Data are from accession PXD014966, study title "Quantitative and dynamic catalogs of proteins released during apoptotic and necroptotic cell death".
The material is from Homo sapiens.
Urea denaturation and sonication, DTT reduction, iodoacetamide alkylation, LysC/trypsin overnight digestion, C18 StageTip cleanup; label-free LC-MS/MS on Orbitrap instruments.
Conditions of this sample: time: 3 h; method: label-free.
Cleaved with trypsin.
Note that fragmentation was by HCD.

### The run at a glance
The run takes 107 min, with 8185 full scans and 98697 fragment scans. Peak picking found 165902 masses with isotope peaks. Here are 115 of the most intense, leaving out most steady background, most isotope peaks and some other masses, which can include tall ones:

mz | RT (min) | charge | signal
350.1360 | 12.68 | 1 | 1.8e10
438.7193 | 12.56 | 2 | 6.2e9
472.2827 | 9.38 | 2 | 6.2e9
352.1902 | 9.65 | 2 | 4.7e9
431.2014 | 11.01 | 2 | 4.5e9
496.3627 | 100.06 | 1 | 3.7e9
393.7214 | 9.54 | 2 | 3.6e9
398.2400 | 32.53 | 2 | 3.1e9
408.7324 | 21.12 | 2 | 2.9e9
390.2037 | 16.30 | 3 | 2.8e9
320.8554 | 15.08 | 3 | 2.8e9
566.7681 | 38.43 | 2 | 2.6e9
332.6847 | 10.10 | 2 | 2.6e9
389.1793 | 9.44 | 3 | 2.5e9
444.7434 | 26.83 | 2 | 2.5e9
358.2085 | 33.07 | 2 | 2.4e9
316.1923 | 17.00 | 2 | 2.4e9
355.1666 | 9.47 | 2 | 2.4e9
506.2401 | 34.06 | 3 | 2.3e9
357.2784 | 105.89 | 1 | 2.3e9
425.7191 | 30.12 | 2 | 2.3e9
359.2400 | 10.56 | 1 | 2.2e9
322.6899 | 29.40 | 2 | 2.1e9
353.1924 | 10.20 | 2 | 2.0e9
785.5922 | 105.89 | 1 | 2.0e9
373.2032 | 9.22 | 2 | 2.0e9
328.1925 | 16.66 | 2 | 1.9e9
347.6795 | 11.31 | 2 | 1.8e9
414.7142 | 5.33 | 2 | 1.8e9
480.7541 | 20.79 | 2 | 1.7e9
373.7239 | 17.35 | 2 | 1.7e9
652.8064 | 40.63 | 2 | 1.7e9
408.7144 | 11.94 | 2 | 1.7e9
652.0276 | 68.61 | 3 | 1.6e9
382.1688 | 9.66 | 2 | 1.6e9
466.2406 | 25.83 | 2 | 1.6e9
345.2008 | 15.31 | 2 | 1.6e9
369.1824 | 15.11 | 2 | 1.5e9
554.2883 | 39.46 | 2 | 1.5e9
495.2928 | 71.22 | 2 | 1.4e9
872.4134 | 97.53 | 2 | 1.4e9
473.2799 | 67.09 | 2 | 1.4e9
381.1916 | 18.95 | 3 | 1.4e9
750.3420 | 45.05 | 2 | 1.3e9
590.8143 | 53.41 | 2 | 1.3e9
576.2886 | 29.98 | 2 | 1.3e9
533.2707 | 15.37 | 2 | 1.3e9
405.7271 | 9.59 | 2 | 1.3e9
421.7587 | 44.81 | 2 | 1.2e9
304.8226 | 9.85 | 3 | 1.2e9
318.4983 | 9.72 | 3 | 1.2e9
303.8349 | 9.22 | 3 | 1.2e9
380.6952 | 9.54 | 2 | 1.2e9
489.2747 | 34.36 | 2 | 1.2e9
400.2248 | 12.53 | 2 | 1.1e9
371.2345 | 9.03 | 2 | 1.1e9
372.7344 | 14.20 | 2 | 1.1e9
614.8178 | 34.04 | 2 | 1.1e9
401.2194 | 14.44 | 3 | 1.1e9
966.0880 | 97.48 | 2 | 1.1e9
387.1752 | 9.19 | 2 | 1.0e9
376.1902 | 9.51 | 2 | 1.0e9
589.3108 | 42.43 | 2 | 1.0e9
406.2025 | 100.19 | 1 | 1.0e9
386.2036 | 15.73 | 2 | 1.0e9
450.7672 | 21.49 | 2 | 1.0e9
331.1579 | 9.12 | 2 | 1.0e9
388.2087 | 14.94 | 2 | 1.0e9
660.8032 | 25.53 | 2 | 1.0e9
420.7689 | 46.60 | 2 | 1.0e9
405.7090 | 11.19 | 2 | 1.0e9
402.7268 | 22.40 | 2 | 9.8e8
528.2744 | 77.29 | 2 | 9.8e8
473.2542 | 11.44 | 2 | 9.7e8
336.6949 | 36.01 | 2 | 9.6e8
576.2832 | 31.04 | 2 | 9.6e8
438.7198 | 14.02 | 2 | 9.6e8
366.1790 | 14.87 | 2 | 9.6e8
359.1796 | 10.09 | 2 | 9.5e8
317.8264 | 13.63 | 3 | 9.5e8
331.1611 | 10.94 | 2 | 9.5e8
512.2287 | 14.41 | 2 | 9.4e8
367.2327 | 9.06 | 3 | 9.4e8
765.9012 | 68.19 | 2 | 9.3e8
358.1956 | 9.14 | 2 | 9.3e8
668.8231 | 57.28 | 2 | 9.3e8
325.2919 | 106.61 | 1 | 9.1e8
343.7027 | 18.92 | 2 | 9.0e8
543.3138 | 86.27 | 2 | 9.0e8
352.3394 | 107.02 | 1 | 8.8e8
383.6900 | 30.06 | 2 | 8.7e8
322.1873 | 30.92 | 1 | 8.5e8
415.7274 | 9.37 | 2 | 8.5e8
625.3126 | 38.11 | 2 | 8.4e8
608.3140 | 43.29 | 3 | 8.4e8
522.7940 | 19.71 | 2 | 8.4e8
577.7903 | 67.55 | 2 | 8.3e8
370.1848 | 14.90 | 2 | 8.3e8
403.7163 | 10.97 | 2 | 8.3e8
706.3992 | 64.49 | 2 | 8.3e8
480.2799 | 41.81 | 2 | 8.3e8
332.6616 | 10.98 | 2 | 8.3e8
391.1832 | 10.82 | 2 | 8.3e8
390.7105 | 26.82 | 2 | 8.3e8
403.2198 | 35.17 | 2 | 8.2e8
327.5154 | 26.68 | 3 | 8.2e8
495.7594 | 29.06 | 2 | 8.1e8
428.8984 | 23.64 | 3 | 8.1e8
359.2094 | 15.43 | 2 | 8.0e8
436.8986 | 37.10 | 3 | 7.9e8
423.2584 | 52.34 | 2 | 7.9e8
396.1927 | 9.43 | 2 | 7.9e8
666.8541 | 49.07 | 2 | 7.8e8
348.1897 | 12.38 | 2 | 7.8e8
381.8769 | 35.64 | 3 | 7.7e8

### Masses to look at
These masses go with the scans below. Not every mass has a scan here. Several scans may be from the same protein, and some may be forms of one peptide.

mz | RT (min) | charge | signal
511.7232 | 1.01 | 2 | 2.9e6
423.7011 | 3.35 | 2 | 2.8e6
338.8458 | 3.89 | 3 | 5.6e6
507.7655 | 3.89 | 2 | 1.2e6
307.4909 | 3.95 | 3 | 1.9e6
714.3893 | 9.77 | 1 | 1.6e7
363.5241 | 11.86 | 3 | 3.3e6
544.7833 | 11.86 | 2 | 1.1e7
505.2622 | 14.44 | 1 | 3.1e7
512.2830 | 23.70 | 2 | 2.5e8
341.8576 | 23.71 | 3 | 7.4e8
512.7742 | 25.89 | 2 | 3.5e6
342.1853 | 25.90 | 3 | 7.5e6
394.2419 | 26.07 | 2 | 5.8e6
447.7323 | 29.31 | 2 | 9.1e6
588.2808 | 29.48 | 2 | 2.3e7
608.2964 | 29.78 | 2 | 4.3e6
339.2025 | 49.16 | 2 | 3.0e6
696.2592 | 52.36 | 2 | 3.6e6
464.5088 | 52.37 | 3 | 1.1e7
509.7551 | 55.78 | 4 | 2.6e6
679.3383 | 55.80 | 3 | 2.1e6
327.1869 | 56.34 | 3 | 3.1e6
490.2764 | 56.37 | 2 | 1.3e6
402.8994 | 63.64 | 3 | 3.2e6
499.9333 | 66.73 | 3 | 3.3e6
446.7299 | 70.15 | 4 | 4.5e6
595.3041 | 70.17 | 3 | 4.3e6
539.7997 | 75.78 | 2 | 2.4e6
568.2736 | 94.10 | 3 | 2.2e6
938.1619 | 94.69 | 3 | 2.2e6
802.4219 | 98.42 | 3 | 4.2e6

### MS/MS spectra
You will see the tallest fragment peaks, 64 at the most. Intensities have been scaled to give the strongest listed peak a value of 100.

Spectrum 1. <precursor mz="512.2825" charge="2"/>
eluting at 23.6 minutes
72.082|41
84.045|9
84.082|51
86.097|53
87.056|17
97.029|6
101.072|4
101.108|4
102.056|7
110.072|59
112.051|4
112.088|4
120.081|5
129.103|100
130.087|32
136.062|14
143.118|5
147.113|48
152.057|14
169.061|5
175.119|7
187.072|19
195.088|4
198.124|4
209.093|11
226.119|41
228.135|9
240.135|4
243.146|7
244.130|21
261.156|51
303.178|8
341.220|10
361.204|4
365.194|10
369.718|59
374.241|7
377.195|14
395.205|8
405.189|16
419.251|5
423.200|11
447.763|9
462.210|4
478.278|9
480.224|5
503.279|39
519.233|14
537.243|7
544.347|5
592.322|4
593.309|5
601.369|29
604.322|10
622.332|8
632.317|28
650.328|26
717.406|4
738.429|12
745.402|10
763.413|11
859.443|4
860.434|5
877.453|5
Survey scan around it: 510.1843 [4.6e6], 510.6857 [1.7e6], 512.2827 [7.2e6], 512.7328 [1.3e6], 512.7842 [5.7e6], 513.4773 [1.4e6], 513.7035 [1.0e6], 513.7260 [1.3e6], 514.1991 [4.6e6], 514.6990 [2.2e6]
Suggested sequence: EGVHGGLINK
How sure: 99%
Matched peaks: 129.103 -> y1-H2O; 110.072 -> imm(H); 369.718 -> y7²⁺; 86.097 -> imm(L/I); 261.156 -> y2; 84.082 -> imm(K-NH3); 147.113 -> y1; 72.082 -> imm(V); 503.279 -> parent-H2O²⁺; 130.087 -> y1-NH3; 601.369 -> y6; 632.317 -> b7-H2O; 650.328 -> b7; 244.130 -> y2-NH3; 187.072 -> b2; 87.056 -> imm(N); 405.189 -> b4-H2O; 519.233 -> b6-H2O; 738.429 -> y7; 423.200 -> b4; 763.413 -> b8; 745.402 -> b8-H2O; 365.194 -> internal HGGL; 341.220 -> internal LIN; 228.135 -> internal IN; 84.045 -> imm(E-H2O); 447.763 -> y9²⁺; 622.332 -> a7; 395.205 -> a4; 537.243 -> b6; 102.056 -> a1; 243.146 -> y2-H2O; 374.241 -> y3; 860.434 -> b9-NH3; 544.347 -> y5; 480.224 -> b5; 169.061 -> b2-H2O; 419.251 -> y8²⁺; 877.453 -> b9; 361.204 -> y7-NH3²⁺; 462.210 -> b5-H2O; 859.443 -> b9-H2O; 195.088 -> internal HG; 101.108 -> imm(K)

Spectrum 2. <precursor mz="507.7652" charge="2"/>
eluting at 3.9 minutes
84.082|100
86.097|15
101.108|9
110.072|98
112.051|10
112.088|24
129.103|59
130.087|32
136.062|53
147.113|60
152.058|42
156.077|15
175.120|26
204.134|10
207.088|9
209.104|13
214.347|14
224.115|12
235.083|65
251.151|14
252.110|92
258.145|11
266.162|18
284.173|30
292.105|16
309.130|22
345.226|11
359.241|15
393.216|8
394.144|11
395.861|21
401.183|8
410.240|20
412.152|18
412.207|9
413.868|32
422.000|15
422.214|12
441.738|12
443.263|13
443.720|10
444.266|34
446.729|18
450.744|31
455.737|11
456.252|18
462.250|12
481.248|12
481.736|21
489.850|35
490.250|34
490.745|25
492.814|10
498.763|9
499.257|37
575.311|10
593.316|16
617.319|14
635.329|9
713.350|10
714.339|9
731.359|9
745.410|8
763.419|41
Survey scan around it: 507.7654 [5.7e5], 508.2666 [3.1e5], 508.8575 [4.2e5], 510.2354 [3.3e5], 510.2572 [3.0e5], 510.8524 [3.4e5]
Suggested sequence: NHGIHTAHK
How sure: 99%
Matched peaks: 84.082 -> imm(K-NH3); 110.072 -> imm(H); 252.110 -> b2; 235.083 -> b2-NH3; 147.113 -> y1; 129.103 -> y1-H2O; 763.419 -> y7; 499.257 -> parent-NH3²⁺; 130.087 -> y1-NH3; 450.744 -> y8²⁺; 284.173 -> y2; 309.130 -> b3; 456.252 -> y4; 266.162 -> y2-H2O; 593.316 -> y5; 292.105 -> b3-NH3; 86.097 -> imm(L/I); 251.151 -> internal IH; 209.104 -> internal AH; 224.115 -> a2; 441.738 -> y8-H2O²⁺; 422.214 -> b4; 713.350 -> b7-H2O; 575.311 -> y5-H2O; 731.359 -> b7; 101.108 -> imm(K); 714.339 -> b7-NH3; 498.763 -> parent-H2O²⁺; 745.410 -> y7-H2O

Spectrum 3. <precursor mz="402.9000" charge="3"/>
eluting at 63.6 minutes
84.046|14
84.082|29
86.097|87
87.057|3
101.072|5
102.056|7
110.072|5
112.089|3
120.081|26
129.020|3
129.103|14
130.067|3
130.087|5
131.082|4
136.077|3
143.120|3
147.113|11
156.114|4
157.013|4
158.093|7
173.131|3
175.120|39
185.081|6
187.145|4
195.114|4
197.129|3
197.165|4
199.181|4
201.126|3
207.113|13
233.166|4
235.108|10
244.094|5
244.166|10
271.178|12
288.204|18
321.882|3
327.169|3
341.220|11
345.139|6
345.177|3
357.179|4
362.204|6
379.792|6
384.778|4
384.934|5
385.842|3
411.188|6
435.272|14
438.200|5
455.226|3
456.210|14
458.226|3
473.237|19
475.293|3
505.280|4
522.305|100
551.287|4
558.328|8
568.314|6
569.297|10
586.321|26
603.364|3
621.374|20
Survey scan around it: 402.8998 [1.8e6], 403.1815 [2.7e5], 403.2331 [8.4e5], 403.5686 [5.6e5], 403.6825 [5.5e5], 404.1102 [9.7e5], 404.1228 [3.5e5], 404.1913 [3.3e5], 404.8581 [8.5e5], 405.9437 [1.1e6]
Suggested sequence: KTDQLVSFLR
How sure: 99%
Matched peaks: 522.305 -> y4; 86.097 -> imm(L/I); 175.120 -> y1; 84.082 -> imm(K-NH3); 120.081 -> imm(F); 586.321 -> b5; 621.374 -> y5; 473.237 -> b4; 288.204 -> y2; 435.272 -> y3; 456.210 -> b4-NH3; 207.113 -> internal SF-CO; 271.178 -> y2-NH3; 341.220 -> internal QLV; 235.108 -> internal SF; 569.297 -> b5-NH3; 558.328 -> a5; 158.093 -> y1-NH3; 345.139 -> internal TDQ; 568.314 -> b5-H2O; 244.094 -> internal DQ; 101.072 -> imm(Q); 357.179 -> internal DQL; 505.280 -> y4-NH3; 345.177 -> b3; 327.169 -> b3-H2O; 455.226 -> b4-H2O; 112.089 -> imm(R-NH3); 458.226 -> internal TDQL; 603.364 -> y5-H2O

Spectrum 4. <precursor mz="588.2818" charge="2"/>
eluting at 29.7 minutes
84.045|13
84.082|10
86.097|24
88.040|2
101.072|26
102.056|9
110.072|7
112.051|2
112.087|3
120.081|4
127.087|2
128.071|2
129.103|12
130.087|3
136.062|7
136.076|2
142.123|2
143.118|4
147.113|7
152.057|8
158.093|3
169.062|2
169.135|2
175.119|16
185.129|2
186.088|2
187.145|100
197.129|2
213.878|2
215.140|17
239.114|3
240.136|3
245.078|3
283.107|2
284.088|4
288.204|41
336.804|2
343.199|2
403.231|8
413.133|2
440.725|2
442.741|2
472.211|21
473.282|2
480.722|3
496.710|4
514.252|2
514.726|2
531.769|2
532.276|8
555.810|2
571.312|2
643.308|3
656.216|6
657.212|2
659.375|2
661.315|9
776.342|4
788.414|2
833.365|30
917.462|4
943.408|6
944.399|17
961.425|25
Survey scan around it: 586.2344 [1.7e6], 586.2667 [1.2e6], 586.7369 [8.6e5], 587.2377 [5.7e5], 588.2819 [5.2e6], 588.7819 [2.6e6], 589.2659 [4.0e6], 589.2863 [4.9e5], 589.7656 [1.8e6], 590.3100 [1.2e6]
Suggested sequence: TIQGDEEDLR
How sure: 99%
Matched peaks: 187.145 -> a2; 288.204 -> y2; 833.365 -> y7; 101.072 -> imm(Q); 961.425 -> y8; 86.097 -> imm(L/I); 472.211 -> y8-H2O²⁺; 215.140 -> b2; 944.399 -> y8-NH3; 175.119 -> y1; 84.045 -> imm(E-H2O); 661.315 -> y5; 102.056 -> imm(E); 403.231 -> y3; 532.276 -> y4; 943.408 -> y8-H2O; 776.342 -> y6; 112.087 -> imm(R-NH3); 158.093 -> y1-NH3; 643.308 -> y5-H2O; 245.078 -> internal DE; 88.040 -> imm(D); 186.088 -> internal QG; 343.199 -> b3; 197.129 -> b2-H2O

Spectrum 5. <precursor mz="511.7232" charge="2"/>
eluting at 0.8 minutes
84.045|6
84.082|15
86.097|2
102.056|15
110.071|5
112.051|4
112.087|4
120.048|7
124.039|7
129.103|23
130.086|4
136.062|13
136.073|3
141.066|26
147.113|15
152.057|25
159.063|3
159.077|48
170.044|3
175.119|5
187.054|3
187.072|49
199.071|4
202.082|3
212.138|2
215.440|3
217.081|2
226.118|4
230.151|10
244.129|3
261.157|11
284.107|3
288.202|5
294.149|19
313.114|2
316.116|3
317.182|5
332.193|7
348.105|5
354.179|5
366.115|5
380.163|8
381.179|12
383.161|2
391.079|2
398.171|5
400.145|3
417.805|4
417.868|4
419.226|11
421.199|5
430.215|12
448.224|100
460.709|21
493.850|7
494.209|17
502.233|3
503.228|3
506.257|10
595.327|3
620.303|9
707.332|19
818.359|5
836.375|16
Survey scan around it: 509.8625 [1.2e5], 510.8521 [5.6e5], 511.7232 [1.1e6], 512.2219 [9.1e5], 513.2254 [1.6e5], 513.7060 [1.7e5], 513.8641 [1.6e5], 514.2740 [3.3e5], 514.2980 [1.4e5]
Suggested sequence: GEESNSSANK
How sure: 99%
Matched peaks: 187.072 -> b2; 159.077 -> a2; 129.103 -> y1-H2O; 707.332 -> y7; 836.375 -> y8; 147.113 -> y1; 84.082 -> imm(K-NH3); 102.056 -> imm(E); 419.226 -> y4; 261.157 -> y2; 506.257 -> y5; 620.303 -> y6; 332.193 -> y3; 84.045 -> imm(E-H2O); 818.359 -> y8-H2O; 130.086 -> y1-NH3; 244.129 -> y2-NH3; 316.116 -> b3

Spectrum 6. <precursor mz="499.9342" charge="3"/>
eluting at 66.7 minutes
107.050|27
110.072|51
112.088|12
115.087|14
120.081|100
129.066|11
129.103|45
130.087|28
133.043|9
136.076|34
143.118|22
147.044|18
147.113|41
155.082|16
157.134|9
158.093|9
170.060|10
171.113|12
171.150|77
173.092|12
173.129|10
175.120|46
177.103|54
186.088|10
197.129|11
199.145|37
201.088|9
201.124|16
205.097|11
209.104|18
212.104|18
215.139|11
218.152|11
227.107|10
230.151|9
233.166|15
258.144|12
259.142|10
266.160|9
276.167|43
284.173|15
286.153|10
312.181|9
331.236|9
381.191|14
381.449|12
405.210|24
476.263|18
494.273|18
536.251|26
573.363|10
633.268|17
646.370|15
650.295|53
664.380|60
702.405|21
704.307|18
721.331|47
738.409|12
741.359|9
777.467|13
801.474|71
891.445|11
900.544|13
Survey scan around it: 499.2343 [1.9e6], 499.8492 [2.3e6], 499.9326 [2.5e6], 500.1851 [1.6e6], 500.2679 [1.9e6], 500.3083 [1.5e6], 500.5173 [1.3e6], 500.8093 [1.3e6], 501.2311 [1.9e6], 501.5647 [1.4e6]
Suggested sequence: AHATLLGLANMETR
How sure: 99%
Matched peaks: 664.380 -> b7; 650.295 -> y5; 110.072 -> imm(H); 721.331 -> y6; 175.120 -> y1; 276.167 -> y2; 536.251 -> y4; 405.210 -> y3; 494.273 -> b5; 476.263 -> b5-H2O; 704.307 -> y6-NH3; 209.104 -> b2; 633.268 -> y5-NH3; 646.370 -> b7-H2O; 381.191 -> b4; 777.467 -> b8; 112.088 -> imm(R-NH3); 891.445 -> y8; 259.142 -> y2-NH3; 158.093 -> y1-NH3
Apparently also in the isolation window: VVVEELLAK, 2+, precursor 500.31. Ions: 147.113 -> y1; 199.145 -> b2; 218.152 -> y2; 331.236 -> y3; 573.363 -> y5; 702.405 -> y6; 801.474 -> y7; 900.544 -> y8

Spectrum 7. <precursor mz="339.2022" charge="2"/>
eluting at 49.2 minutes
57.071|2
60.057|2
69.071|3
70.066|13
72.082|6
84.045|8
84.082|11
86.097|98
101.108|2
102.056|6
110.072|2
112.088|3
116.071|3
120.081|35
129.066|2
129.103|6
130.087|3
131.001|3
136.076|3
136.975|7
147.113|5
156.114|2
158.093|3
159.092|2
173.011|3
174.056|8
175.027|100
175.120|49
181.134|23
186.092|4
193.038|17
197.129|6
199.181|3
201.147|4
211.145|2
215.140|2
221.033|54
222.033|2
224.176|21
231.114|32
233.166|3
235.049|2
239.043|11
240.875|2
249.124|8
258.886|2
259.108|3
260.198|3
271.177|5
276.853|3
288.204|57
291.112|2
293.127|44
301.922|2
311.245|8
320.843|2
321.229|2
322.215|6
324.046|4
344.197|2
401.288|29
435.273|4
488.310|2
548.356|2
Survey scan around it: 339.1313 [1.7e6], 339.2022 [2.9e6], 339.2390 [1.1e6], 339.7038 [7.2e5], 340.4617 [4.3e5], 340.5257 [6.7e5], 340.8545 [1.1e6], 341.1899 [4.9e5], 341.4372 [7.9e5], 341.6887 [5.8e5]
Suggested sequence: not identified

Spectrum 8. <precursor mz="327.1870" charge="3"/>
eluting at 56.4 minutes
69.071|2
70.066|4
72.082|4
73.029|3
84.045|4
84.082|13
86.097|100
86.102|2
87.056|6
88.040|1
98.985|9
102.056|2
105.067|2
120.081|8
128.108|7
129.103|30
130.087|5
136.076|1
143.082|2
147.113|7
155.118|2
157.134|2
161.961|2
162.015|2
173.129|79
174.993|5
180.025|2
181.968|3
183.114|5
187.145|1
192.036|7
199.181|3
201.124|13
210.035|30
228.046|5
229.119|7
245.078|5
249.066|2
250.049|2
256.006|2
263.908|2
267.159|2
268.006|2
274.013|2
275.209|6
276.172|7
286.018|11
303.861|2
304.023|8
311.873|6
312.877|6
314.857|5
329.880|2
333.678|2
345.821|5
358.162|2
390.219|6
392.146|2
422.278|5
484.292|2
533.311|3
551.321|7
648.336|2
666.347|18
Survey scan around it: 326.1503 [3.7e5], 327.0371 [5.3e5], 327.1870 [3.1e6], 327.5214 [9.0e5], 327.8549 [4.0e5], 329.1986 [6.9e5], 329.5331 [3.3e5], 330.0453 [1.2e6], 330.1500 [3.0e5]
Suggested sequence: SILDEFKK
How sure: 99%
Matched peaks: 86.097 -> imm(L/I); 173.129 -> a2; 129.103 -> y1-H2O; 666.347 -> y5; 201.124 -> b2; 84.082 -> imm(K-NH3); 120.081 -> imm(F); 276.172 -> internal FK; 229.119 -> internal LD; 551.321 -> y4; 147.113 -> y1; 390.219 -> y6²⁺; 275.209 -> y2; 183.114 -> b2-H2O; 245.078 -> internal DE; 422.278 -> y3; 130.087 -> y1-NH3; 84.045 -> imm(E-H2O); 533.311 -> y4-H2O; 102.056 -> imm(E); 392.146 -> internal DEF; 267.159 -> y4-H2O²⁺; 358.162 -> internal LDE; 333.678 -> y5²⁺; 648.336 -> y5-H2O; 88.040 -> imm(D)

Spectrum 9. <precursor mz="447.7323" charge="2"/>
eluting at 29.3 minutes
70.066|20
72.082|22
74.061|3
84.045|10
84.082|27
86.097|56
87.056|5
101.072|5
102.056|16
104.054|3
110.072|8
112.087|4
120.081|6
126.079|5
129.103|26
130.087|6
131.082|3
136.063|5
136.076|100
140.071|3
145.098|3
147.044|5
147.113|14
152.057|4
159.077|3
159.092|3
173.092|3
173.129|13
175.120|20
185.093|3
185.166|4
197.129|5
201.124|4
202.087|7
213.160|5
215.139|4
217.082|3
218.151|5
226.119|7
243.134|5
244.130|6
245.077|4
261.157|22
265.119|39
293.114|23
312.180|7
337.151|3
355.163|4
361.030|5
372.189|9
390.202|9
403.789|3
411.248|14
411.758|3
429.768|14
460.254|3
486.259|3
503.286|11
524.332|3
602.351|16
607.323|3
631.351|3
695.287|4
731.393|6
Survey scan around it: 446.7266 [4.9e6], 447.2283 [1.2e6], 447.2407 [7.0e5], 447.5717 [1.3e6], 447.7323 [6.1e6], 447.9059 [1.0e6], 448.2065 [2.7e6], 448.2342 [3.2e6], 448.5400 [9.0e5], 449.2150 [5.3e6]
Suggested sequence: YEVLENK
How sure: 99%
Matched peaks: 136.076 -> imm(Y); 86.097 -> imm(L/I); 265.119 -> a2; 84.082 -> imm(K-NH3); 129.103 -> y1-H2O; 293.114 -> b2; 72.082 -> imm(V); 261.157 -> y2; 602.351 -> y5; 102.056 -> imm(E); 147.113 -> y1; 503.286 -> y4; 84.045 -> imm(E-H2O); 390.202 -> y3; 372.189 -> y3-H2O; 244.130 -> y2-NH3; 130.087 -> y1-NH3; 731.393 -> y6; 213.160 -> internal VL; 243.134 -> internal LE; 87.056 -> imm(N); 185.166 -> internal VL-CO; 215.139 -> internal LE-CO; 486.259 -> y4-NH3

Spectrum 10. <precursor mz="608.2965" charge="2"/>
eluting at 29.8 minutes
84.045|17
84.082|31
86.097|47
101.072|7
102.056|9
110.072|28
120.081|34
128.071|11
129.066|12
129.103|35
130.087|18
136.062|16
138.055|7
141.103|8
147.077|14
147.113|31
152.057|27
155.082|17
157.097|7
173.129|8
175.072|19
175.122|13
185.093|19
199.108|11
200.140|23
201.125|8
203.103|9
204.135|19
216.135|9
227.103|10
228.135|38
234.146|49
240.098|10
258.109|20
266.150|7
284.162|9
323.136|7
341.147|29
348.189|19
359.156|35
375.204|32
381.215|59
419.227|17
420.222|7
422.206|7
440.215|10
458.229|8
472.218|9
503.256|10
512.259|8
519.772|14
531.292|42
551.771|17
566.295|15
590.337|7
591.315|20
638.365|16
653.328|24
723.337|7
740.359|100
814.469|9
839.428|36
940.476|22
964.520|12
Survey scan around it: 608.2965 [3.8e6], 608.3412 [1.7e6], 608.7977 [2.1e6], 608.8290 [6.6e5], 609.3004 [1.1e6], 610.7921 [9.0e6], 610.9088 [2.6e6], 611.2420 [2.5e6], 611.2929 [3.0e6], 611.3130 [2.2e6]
Suggested sequence: SSTTVSSFANSK
How sure: 99%
Matched peaks: 740.359 -> y7; 234.146 -> y2; 839.428 -> y8; 129.103 -> y1-H2O; 359.156 -> b4-H2O; 120.081 -> imm(F); 84.082 -> imm(K-NH3); 147.113 -> y1; 653.328 -> y6; 940.476 -> y9; 258.109 -> b3-H2O; 175.072 -> b2; 348.189 -> y3; 130.087 -> y1-NH3; 419.227 -> y4; 566.295 -> y5; 147.077 -> a2; 216.135 -> y2-H2O; 512.259 -> y10-H2O²⁺; 458.229 -> b5-H2O; 723.337 -> y7-NH3; 420.222 -> y8²⁺

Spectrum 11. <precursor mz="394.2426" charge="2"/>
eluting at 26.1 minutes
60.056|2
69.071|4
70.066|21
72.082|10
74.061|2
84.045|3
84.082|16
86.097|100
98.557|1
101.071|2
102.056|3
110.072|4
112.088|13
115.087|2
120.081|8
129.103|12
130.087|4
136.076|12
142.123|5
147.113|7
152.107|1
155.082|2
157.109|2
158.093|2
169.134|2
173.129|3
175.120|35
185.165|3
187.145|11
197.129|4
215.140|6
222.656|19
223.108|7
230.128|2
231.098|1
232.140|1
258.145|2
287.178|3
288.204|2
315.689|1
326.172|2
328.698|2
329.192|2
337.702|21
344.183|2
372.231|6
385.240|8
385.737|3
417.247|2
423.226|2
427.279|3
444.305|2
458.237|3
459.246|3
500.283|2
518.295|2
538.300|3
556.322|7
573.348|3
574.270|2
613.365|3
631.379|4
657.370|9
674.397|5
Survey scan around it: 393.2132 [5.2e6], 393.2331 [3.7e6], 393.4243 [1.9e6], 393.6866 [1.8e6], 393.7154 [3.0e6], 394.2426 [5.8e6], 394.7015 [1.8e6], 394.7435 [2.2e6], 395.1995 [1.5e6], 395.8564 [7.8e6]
Suggested sequence: LSGKNLR
How sure: 25%
Close rivals: SLGKNLR 10%
The order of two neighbouring residues is in doubt.
Matched peaks, assuming the first: 86.097 -> imm(L/I); 175.120 -> y1; 337.702 -> y6²⁺; 84.082 -> imm(K-NH3); 112.088 -> imm(R-NH3); 657.370 -> y6-NH3; 385.240 -> parent-H2O²⁺; 674.397 -> y6; 173.129 -> a2; 613.365 -> b6; 258.145 -> b3; 288.204 -> y2; 158.093 -> y1-NH3; 157.109 -> y1-H2O; 500.283 -> b5; 329.192 -> y6-NH3²⁺; 328.698 -> y6-H2O²⁺

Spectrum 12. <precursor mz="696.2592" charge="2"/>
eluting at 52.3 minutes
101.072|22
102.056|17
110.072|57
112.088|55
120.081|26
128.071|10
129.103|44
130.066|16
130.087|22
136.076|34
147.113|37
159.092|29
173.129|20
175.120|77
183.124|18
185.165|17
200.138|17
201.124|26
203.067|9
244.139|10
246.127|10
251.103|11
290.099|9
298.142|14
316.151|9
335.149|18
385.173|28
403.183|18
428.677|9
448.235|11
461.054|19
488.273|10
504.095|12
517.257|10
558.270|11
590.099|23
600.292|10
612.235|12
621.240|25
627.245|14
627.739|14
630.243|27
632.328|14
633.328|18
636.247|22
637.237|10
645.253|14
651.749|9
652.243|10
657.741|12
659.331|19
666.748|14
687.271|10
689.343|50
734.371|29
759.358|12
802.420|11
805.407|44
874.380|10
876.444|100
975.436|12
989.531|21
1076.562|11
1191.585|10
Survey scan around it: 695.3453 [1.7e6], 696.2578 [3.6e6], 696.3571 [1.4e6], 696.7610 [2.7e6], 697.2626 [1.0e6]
Suggested sequence: DYEEIGPSIC[Carbamidomethyl]R plus an iron(III) ion in place of three protons (+52.911 Da), site not determined
How sure: 90%
Matched peaks: 175.120 -> y1; 112.088 -> imm(R-NH3); 689.343 -> y6; 136.076 -> imm(Y); 590.099 -> b4; 461.054 -> b3; 335.149 -> y2; 102.056 -> imm(E); 632.328 -> y5; 802.420 -> y7; 448.235 -> y3; 517.257 -> y4-H2O

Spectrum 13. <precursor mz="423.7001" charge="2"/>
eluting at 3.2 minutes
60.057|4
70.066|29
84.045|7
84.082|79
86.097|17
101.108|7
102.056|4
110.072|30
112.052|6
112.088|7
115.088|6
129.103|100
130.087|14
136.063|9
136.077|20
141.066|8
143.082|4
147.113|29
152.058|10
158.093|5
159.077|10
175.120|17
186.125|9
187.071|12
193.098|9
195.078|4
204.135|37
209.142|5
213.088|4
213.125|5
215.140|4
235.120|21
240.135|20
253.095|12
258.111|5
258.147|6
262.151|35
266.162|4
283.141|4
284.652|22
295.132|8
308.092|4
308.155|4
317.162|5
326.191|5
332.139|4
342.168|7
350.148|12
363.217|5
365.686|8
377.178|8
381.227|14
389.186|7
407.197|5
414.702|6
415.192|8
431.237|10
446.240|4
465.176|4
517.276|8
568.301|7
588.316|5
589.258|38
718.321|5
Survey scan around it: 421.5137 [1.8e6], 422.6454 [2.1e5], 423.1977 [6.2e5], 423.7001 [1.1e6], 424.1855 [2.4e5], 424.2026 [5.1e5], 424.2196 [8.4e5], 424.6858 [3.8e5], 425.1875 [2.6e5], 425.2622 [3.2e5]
Suggested sequence: KEPDDSR
How sure: 95%
Matched peaks: 84.082 -> imm(K-NH3); 589.258 -> y5; 262.151 -> y2; 70.066 -> imm(P); 240.135 -> b2-H2O; 175.120 -> y1; 415.192 -> parent-NH3²⁺; 295.132 -> y5²⁺; 377.178 -> y3; 112.088 -> imm(R-NH3); 101.108 -> a1; 84.045 -> imm(E-H2O); 258.147 -> b2; 414.702 -> parent-H2O²⁺; 158.093 -> y1-NH3; 102.056 -> imm(E)

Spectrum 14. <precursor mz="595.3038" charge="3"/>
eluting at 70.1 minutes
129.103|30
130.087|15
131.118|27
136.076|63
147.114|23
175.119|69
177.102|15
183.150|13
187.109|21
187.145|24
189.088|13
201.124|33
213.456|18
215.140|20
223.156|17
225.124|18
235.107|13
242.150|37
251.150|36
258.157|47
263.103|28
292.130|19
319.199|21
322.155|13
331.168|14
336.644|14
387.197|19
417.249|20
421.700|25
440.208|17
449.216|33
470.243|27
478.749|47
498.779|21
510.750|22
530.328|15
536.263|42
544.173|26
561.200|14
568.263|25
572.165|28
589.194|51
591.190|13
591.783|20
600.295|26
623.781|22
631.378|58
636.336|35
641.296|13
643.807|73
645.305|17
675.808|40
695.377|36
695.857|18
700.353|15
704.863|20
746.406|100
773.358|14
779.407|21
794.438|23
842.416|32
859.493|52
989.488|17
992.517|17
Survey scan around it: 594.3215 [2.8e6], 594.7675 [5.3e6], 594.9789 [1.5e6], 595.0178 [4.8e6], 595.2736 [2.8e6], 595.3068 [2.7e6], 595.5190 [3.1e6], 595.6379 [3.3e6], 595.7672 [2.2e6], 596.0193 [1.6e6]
Suggested sequence: FDLHTSSHLDTLLER
How sure: 99%
Matched peaks: 746.406 -> y6; 175.119 -> y1; 631.378 -> y5; 859.493 -> y7; 636.336 -> y11²⁺; 263.103 -> b2; 470.243 -> y12³⁺; 568.263 -> b10-H2O²⁺; 510.750 -> b9-H2O²⁺; 498.779 -> y8²⁺; 417.249 -> y3; 704.863 -> y12²⁺; 695.857 -> y12-H2O²⁺; 530.328 -> y4; 235.107 -> a2

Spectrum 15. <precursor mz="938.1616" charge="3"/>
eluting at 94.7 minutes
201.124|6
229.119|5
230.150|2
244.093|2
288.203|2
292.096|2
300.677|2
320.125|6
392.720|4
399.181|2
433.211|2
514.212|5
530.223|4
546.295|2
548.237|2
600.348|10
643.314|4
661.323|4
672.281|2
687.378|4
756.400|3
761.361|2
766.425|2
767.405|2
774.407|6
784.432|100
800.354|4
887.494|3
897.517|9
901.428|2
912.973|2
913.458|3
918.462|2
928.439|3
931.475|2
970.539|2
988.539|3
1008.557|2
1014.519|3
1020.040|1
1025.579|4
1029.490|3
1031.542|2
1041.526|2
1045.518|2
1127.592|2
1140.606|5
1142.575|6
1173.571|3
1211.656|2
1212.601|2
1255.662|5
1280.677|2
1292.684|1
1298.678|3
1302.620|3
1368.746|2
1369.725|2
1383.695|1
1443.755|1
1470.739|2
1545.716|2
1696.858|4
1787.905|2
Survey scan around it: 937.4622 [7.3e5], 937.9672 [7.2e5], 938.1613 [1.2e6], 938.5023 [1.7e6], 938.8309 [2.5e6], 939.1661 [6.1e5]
Suggested sequence: EVFGDLLLTKPTEASADQLPSPSQLR
How sure: 99%
Matched peaks: 784.432 -> y7; 600.348 -> y5; 897.517 -> y8; 774.407 -> b7; 320.125 -> internal FGD; 201.124 -> a2; 1140.606 -> y10; 229.119 -> b2; 392.720 -> y7²⁺; 661.323 -> b6; 643.314 -> b6-H2O; 687.378 -> y6; 1025.579 -> y9; 1696.858 -> y16; 530.223 -> b5-H2O; 887.494 -> b8; 756.400 -> b7-H2O; 1298.678 -> y12; 988.539 -> b9; 1211.656 -> y11; 300.677 -> y5²⁺; 244.093 -> internal DQ; 433.211 -> b4; 1787.905 -> b17; 1008.557 -> y9-NH3; 767.405 -> y7-NH3; 766.425 -> y7-H2O; 230.150 -> internal TK; 1280.677 -> y12-H2O; 1369.725 -> y13; 970.539 -> b9-H2O; 912.973 -> y17²⁺; 548.237 -> b5; 288.203 -> y2; 1020.040 -> y19²⁺; 1292.684 -> y24²⁺

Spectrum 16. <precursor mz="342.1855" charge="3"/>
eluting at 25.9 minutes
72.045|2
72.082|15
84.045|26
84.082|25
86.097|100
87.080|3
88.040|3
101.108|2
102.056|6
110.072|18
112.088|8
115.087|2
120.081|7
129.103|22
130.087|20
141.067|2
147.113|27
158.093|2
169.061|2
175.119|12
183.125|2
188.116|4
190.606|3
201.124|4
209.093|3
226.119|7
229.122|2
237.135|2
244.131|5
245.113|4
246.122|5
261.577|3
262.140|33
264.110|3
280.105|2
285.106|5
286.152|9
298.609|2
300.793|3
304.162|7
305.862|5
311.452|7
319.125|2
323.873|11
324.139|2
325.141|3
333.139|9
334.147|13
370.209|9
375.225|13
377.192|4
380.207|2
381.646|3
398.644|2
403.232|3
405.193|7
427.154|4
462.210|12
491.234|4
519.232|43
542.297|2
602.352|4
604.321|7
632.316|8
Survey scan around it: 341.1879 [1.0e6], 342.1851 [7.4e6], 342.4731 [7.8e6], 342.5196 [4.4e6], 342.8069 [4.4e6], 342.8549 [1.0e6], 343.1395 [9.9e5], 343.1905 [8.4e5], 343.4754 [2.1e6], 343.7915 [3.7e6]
Relative to scan 1, this peptide measures about 0.98 Da heavier. Shared peaks include that scan's y1. Shifted by that mass, divided by the ion's charge: that scan's y2 to 262.140, y3 to 375.225, y6 to 602.352, y7²⁺ to 370.209.
Suggested sequence: EGVHGGLIN[Deamidated]K
How sure: 99%
Matched peaks: 86.097 -> imm(L/I); 519.232 -> b6-H2O; 262.140 -> y2; 147.113 -> y1; 84.045 -> imm(E-H2O); 84.082 -> imm(K-NH3); 129.103 -> y1-H2O; 130.087 -> y1-NH3; 110.072 -> imm(H); 72.082 -> imm(V); 375.225 -> y3; 462.210 -> b5-H2O; 370.209 -> y7²⁺; 632.316 -> b7-H2O; 405.193 -> b4-H2O; 102.056 -> a1; 244.131 -> y2-H2O; 245.113 -> y2-NH3; 188.116 -> y3²⁺; 602.352 -> y6; 101.108 -> imm(K); 169.061 -> b2-H2O; 237.135 -> internal VH

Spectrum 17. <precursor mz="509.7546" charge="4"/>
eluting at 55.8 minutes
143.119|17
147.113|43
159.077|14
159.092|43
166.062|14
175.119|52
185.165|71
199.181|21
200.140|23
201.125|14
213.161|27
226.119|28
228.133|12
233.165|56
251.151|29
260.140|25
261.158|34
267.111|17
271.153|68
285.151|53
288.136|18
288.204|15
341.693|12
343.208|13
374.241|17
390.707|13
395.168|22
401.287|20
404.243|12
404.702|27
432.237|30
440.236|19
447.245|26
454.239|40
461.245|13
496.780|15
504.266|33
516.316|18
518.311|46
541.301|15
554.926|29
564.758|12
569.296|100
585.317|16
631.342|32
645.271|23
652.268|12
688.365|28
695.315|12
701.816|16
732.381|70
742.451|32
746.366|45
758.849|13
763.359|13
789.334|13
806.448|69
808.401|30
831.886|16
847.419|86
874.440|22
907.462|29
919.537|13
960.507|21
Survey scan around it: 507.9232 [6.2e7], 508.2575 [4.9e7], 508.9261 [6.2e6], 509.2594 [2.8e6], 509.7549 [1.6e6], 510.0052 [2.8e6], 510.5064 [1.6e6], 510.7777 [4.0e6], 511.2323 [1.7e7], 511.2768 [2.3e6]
Suggested sequence: FLIHEQQEHWAQDLNK
How sure: 90%
Matched peaks: 233.165 -> a2; 159.092 -> imm(W); 147.113 -> y1; 261.158 -> b2; 554.926 -> b13³⁺; 688.365 -> y6; 874.440 -> y7; 374.241 -> b3; 831.886 -> b13²⁺; 763.359 -> y12²⁺
Apparently also in the isolation window: RQFHLTDDDLLR, 3+, precursor 510.27. Ions: 175.119 -> y1; 288.204 -> y2; 401.287 -> y3; 432.237 -> b3; 516.316 -> y4; 569.296 -> b4; 631.342 -> y5; 746.366 -> y6; 847.419 -> y7

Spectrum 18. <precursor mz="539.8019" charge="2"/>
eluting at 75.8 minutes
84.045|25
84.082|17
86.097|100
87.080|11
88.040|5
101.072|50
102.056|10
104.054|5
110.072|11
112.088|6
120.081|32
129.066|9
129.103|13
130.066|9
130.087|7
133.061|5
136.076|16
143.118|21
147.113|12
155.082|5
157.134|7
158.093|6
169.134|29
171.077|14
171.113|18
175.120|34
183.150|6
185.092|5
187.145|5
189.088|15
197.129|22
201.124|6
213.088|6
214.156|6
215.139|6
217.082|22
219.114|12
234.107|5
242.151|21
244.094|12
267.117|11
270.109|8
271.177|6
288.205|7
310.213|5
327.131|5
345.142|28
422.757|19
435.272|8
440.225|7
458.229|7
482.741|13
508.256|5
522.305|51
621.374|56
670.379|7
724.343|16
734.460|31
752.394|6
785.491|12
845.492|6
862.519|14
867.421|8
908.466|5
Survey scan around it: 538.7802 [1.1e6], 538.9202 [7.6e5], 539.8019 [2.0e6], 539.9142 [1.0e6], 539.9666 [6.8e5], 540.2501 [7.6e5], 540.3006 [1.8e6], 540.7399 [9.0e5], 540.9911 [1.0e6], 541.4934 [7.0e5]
Against scan 3, the neutral mass is about 128.09 Da lighter. Recurring here: scan 3's y1, y2, y3, y4 and y5. Moved by the same mass: scan 3's b3 to 217.082 (b2 here), b4 to 345.142 (b3 here), b5 to 458.229 (b4 here).
Suggested sequence: TDQLVSFLR
How sure: 90%
Matched peaks: 86.097 -> imm(L/I); 621.374 -> y5; 522.305 -> y4; 101.072 -> imm(Q); 175.120 -> y1; 120.081 -> imm(F); 734.460 -> y6; 345.142 -> b3; 84.045 -> imm(Q-NH3); 217.082 -> b2; 242.151 -> internal QL; 422.757 -> y7-H2O²⁺; 189.088 -> a2; 862.519 -> y7; 244.094 -> internal DQ; 435.272 -> y3; 288.205 -> y2; 458.229 -> b4; 112.088 -> imm(R-NH3); 214.156 -> internal QL-CO; 845.492 -> y7-NH3; 271.177 -> y2-NH3; 158.093 -> y1-NH3; 327.131 -> b3-H2O; 88.040 -> imm(D)

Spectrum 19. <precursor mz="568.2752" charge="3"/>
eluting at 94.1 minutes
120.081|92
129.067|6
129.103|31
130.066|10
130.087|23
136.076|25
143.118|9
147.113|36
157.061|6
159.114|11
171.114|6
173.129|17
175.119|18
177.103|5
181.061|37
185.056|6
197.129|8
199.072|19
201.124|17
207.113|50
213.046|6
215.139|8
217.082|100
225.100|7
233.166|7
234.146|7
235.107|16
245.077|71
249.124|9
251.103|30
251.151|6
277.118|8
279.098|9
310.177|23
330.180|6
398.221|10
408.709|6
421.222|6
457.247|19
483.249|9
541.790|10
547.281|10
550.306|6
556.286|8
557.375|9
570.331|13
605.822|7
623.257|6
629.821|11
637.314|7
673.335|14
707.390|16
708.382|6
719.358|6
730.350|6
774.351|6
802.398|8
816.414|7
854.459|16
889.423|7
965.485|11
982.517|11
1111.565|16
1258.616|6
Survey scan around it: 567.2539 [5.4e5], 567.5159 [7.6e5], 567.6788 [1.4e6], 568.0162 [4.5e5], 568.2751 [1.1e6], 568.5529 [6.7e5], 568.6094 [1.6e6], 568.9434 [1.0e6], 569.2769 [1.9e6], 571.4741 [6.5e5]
Suggested sequence: DELSFEQFHLFYK
How sure: 99%
Matched peaks: 217.082 -> a2; 120.081 -> imm(F); 245.077 -> b2; 207.113 -> internal SF-CO; 147.113 -> y1; 129.103 -> y1-H2O; 136.076 -> imm(Y); 310.177 -> y2; 130.087 -> y1-NH3; 457.247 -> y3; 201.124 -> internal LS; 173.129 -> internal LS-CO; 854.459 -> y6; 707.390 -> y5; 235.107 -> internal SF; 1111.565 -> y8; 673.335 -> y10²⁺; 570.331 -> y4; 629.821 -> y9²⁺; 965.485 -> y7-NH3; 982.517 -> y7; 547.281 -> y8-H2O²⁺; 398.221 -> internal FHL; 249.124 -> internal FE-CO; 483.249 -> y7-NH3²⁺; 277.118 -> internal FE; 556.286 -> y8²⁺; 251.151 -> internal HL

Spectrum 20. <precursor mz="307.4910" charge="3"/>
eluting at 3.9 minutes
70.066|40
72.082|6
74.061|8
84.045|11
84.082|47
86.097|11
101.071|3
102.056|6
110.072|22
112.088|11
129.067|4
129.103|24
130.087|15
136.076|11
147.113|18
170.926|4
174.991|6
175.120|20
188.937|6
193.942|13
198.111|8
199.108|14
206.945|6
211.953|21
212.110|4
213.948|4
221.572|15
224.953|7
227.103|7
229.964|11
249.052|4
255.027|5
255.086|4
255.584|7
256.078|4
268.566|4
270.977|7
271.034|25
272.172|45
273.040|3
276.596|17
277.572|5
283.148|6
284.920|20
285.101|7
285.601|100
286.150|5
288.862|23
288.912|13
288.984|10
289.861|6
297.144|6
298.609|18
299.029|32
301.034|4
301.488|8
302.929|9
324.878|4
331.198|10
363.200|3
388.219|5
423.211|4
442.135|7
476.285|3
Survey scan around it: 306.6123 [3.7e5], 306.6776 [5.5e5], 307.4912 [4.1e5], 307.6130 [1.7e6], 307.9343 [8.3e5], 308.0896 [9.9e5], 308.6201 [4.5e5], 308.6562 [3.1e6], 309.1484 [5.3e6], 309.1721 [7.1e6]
Suggested sequence: REHTSYK
How sure: 35%
Matched peaks: 84.082 -> imm(K-NH3); 129.103 -> y1-H2O; 110.072 -> imm(H); 147.113 -> y1; 130.087 -> y1-NH3; 199.108 -> y3²⁺; 136.076 -> imm(Y); 84.045 -> imm(E-H2O); 112.088 -> imm(R-NH3); 74.061 -> y1²⁺; 301.488 -> parent-H2O³⁺; 297.144 -> b5-H2O²⁺; 102.056 -> imm(E); 286.150 -> b2; 212.110 -> b3²⁺; 423.211 -> b3

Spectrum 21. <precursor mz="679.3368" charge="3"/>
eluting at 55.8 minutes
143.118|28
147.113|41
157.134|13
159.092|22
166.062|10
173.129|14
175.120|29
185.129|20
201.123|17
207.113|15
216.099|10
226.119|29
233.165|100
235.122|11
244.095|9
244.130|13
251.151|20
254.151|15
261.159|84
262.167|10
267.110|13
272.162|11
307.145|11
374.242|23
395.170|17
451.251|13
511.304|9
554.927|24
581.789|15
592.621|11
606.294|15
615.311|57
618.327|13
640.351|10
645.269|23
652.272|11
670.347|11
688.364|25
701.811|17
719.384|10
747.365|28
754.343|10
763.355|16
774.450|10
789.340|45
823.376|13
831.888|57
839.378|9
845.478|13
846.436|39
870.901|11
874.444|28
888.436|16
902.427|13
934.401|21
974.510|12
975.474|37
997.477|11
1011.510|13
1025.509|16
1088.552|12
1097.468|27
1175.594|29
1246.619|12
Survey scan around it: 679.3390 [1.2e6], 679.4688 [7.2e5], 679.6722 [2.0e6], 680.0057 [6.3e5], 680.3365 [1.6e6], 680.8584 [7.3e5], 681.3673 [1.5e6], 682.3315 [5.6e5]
The same neutral mass as scan 17, at another charge and at about the same time. Recurring here: that scan's b2, b3, b13²⁺, y1, y6, y7 and y12²⁺.
Suggested sequence: FLIHEQQEHWAQDLNK
How sure: 99%
Matched peaks: 233.165 -> a2; 261.159 -> b2; 831.888 -> b13²⁺; 147.113 -> y1; 874.444 -> y7; 688.364 -> y6; 554.927 -> y13³⁺; 374.242 -> b3; 159.092 -> imm(W); 395.170 -> internal HEQ; 888.436 -> b14²⁺; 763.355 -> y12²⁺; 1025.509 -> b8; 581.789 -> b9²⁺; 823.376 -> b13-NH3²⁺; 1011.510 -> y8; 244.130 -> y2-NH3; 670.347 -> y6-H2O; 592.621 -> y14³⁺; 640.351 -> b5; 754.343 -> y12-H2O²⁺; 511.304 -> b4

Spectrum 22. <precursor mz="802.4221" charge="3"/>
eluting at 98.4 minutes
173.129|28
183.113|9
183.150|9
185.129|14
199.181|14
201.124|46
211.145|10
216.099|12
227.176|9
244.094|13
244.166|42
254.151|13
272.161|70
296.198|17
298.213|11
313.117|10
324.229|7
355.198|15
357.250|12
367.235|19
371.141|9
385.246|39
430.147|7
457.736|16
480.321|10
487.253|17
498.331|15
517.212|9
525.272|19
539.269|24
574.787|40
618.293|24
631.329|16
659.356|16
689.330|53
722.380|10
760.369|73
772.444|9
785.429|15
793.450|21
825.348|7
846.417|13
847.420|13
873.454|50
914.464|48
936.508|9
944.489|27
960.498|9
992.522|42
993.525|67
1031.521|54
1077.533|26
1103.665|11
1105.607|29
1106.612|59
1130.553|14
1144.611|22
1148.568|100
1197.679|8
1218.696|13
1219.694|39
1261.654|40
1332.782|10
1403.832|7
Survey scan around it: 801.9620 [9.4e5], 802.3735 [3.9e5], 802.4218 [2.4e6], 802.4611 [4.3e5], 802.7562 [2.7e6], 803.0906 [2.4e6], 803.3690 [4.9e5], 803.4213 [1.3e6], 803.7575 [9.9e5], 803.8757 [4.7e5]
Suggested sequence: PLLGGSLM[Oxidation]EYAILSAIAAMNEPK
How sure: 99%
Matched peaks: 1148.568 -> b11; 760.369 -> y7; 272.161 -> internal LSA; 1031.521 -> y10; 689.330 -> y6; 873.454 -> y8; 914.464 -> b9; 201.124 -> internal SL; 244.166 -> y2; 1261.654 -> b12; 385.246 -> internal AILS; 173.129 -> internal SL-CO; 944.489 -> y9; 1077.533 -> b10; 618.293 -> y5; 1144.611 -> y11; 487.253 -> y4; 355.198 -> y3-H2O; 785.429 -> b8; 185.129 -> internal AI; 199.181 -> internal LL-CO; 1130.553 -> b11-H2O; 244.094 -> internal NE; 254.151 -> internal LSA-H2O; 216.099 -> internal NE-CO; 298.213 -> internal AIL; 211.145 -> b2; 227.176 -> internal LL; 183.150 -> a2; 183.113 -> internal SL-H2O; 324.229 -> b3

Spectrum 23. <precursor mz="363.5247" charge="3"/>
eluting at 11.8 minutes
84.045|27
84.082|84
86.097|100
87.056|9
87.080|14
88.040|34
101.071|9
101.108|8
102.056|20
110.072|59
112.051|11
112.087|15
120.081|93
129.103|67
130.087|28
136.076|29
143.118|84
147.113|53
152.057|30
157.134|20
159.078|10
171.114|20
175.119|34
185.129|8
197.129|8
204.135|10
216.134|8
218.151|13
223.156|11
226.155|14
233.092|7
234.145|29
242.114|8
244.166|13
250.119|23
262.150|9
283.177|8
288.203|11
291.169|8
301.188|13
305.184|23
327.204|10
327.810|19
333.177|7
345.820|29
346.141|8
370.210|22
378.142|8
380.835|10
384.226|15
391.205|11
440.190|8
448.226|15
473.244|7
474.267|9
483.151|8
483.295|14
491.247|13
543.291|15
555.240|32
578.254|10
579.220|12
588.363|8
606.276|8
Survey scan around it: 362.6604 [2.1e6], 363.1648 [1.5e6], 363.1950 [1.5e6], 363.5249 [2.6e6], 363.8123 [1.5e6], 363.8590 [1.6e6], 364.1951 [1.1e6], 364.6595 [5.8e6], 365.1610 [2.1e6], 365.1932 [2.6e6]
Suggested sequence: KPSGLN[Deamidated]GEASK
How sure: 99%
Matched peaks: 86.097 -> imm(L/I); 84.082 -> imm(K-NH3); 129.103 -> y1-H2O; 147.113 -> y1; 234.145 -> y2; 130.087 -> y1-NH3; 84.045 -> imm(E-H2O); 305.184 -> y3; 370.210 -> b4; 102.056 -> imm(E); 226.155 -> b2; 483.295 -> b5; 491.247 -> y5; 606.276 -> y6; 242.114 -> internal PSG; 101.108 -> a1; 216.134 -> y2-H2O

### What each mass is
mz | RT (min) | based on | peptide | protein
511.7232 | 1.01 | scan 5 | GEESNSSANK | NAPA (or a close relative)
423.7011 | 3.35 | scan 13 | KEPDDSR | HP1BP3
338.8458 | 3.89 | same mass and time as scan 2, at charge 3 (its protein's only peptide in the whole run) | NHGIHTAHK | ACP1 (rests on one peptide)
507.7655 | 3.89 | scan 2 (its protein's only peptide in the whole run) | NHGIHTAHK | ACP1 (rests on one peptide)
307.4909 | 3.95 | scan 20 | REHTSYK (only a guess) | SMC2, if the peptide is right
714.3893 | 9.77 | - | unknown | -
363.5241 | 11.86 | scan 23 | KPSGLN[Deamidated]GEASK | CD44
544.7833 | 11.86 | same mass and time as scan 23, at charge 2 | KPSGLN[Deamidated]GEASK | CD44
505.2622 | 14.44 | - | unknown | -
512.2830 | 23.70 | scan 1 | EGVHGGLINK | PFN1
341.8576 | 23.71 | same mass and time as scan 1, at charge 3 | EGVHGGLINK | PFN1
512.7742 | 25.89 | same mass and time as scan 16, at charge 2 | EGVHGGLIN[Deamidated]K | PFN1
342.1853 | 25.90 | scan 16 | EGVHGGLIN[Deamidated]K | PFN1
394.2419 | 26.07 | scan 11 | LSGKNLR (only a guess) | -
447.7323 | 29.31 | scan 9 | YEVLENK | SMC2
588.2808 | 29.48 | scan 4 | TIQGDEEDLR | NAPA
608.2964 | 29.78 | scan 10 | SSTTVSSFANSK | CUL4B
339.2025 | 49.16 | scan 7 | unknown | -
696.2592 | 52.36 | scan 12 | DYEEIGPSIC[Carbamidomethyl]R with an iron(III) ion in place of three protons (+52.911 Da) (unlocalised) | ACTR3
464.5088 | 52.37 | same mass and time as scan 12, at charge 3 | DYEEIGPSIC[Carbamidomethyl]R + an iron(III) ion in place of three protons (+52.911 Da) (site open) | ACTR3
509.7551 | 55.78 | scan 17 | FLIHEQQEHWAQDLNK | PLCG2
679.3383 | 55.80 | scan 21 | FLIHEQQEHWAQDLNK | PLCG2
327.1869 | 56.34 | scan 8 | SILDEFKK | PLCG2
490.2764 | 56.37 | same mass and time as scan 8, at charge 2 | SILDEFKK | PLCG2
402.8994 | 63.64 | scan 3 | KTDQLVSFLR | PPP6R1
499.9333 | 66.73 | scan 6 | AHATLLGLANMETR | NUP133
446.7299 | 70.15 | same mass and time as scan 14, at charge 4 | FDLHTSSHLDTLLER | PPP6R1
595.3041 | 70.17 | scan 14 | FDLHTSSHLDTLLER | PPP6R1
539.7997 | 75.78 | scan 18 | TDQLVSFLR | PPP6R1
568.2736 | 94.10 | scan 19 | DELSFEQFHLFYK | PLCG2
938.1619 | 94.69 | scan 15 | EVFGDLLLTKPTEASADQLPSPSQLR | PLCG2
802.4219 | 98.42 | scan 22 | PLLGGSLM[Oxidation]EYAILSAIAAMNEPK | HP1BP3

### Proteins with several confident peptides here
- Scans 3, 14 and 18: 3 peptides of Serine/threonine-protein phosphatase 6 regulatory subunit 1 (PPP6R1, Q9UPN7). These scans cover residues 5-19 and 135-144 of its 881 residues.
- Scans 4 and 5: 2 peptides of Alpha-soluble NSF attachment protein (NAPA, P54920). These scans cover residues 154-163 and 286-295 of its 295 residues. 1 of the peptides could also come from a close relative.
- Scans 8, 15, 17, 19 and 21: 4 peptides of 1-phosphatidylinositol 4,5-bisphosphate phosphodiesterase gamma-2 (PLCG2, P16885). These scans cover residues 195-207, 216-223, 249-264 and 423-448 of its 1265 residues.
- Scans 13 and 22: 2 peptides of Heterochromatin protein 1-binding protein 3 (HP1BP3, Q5SSJ5). These scans cover residues 335-357 and 426-432 of its 553 residues.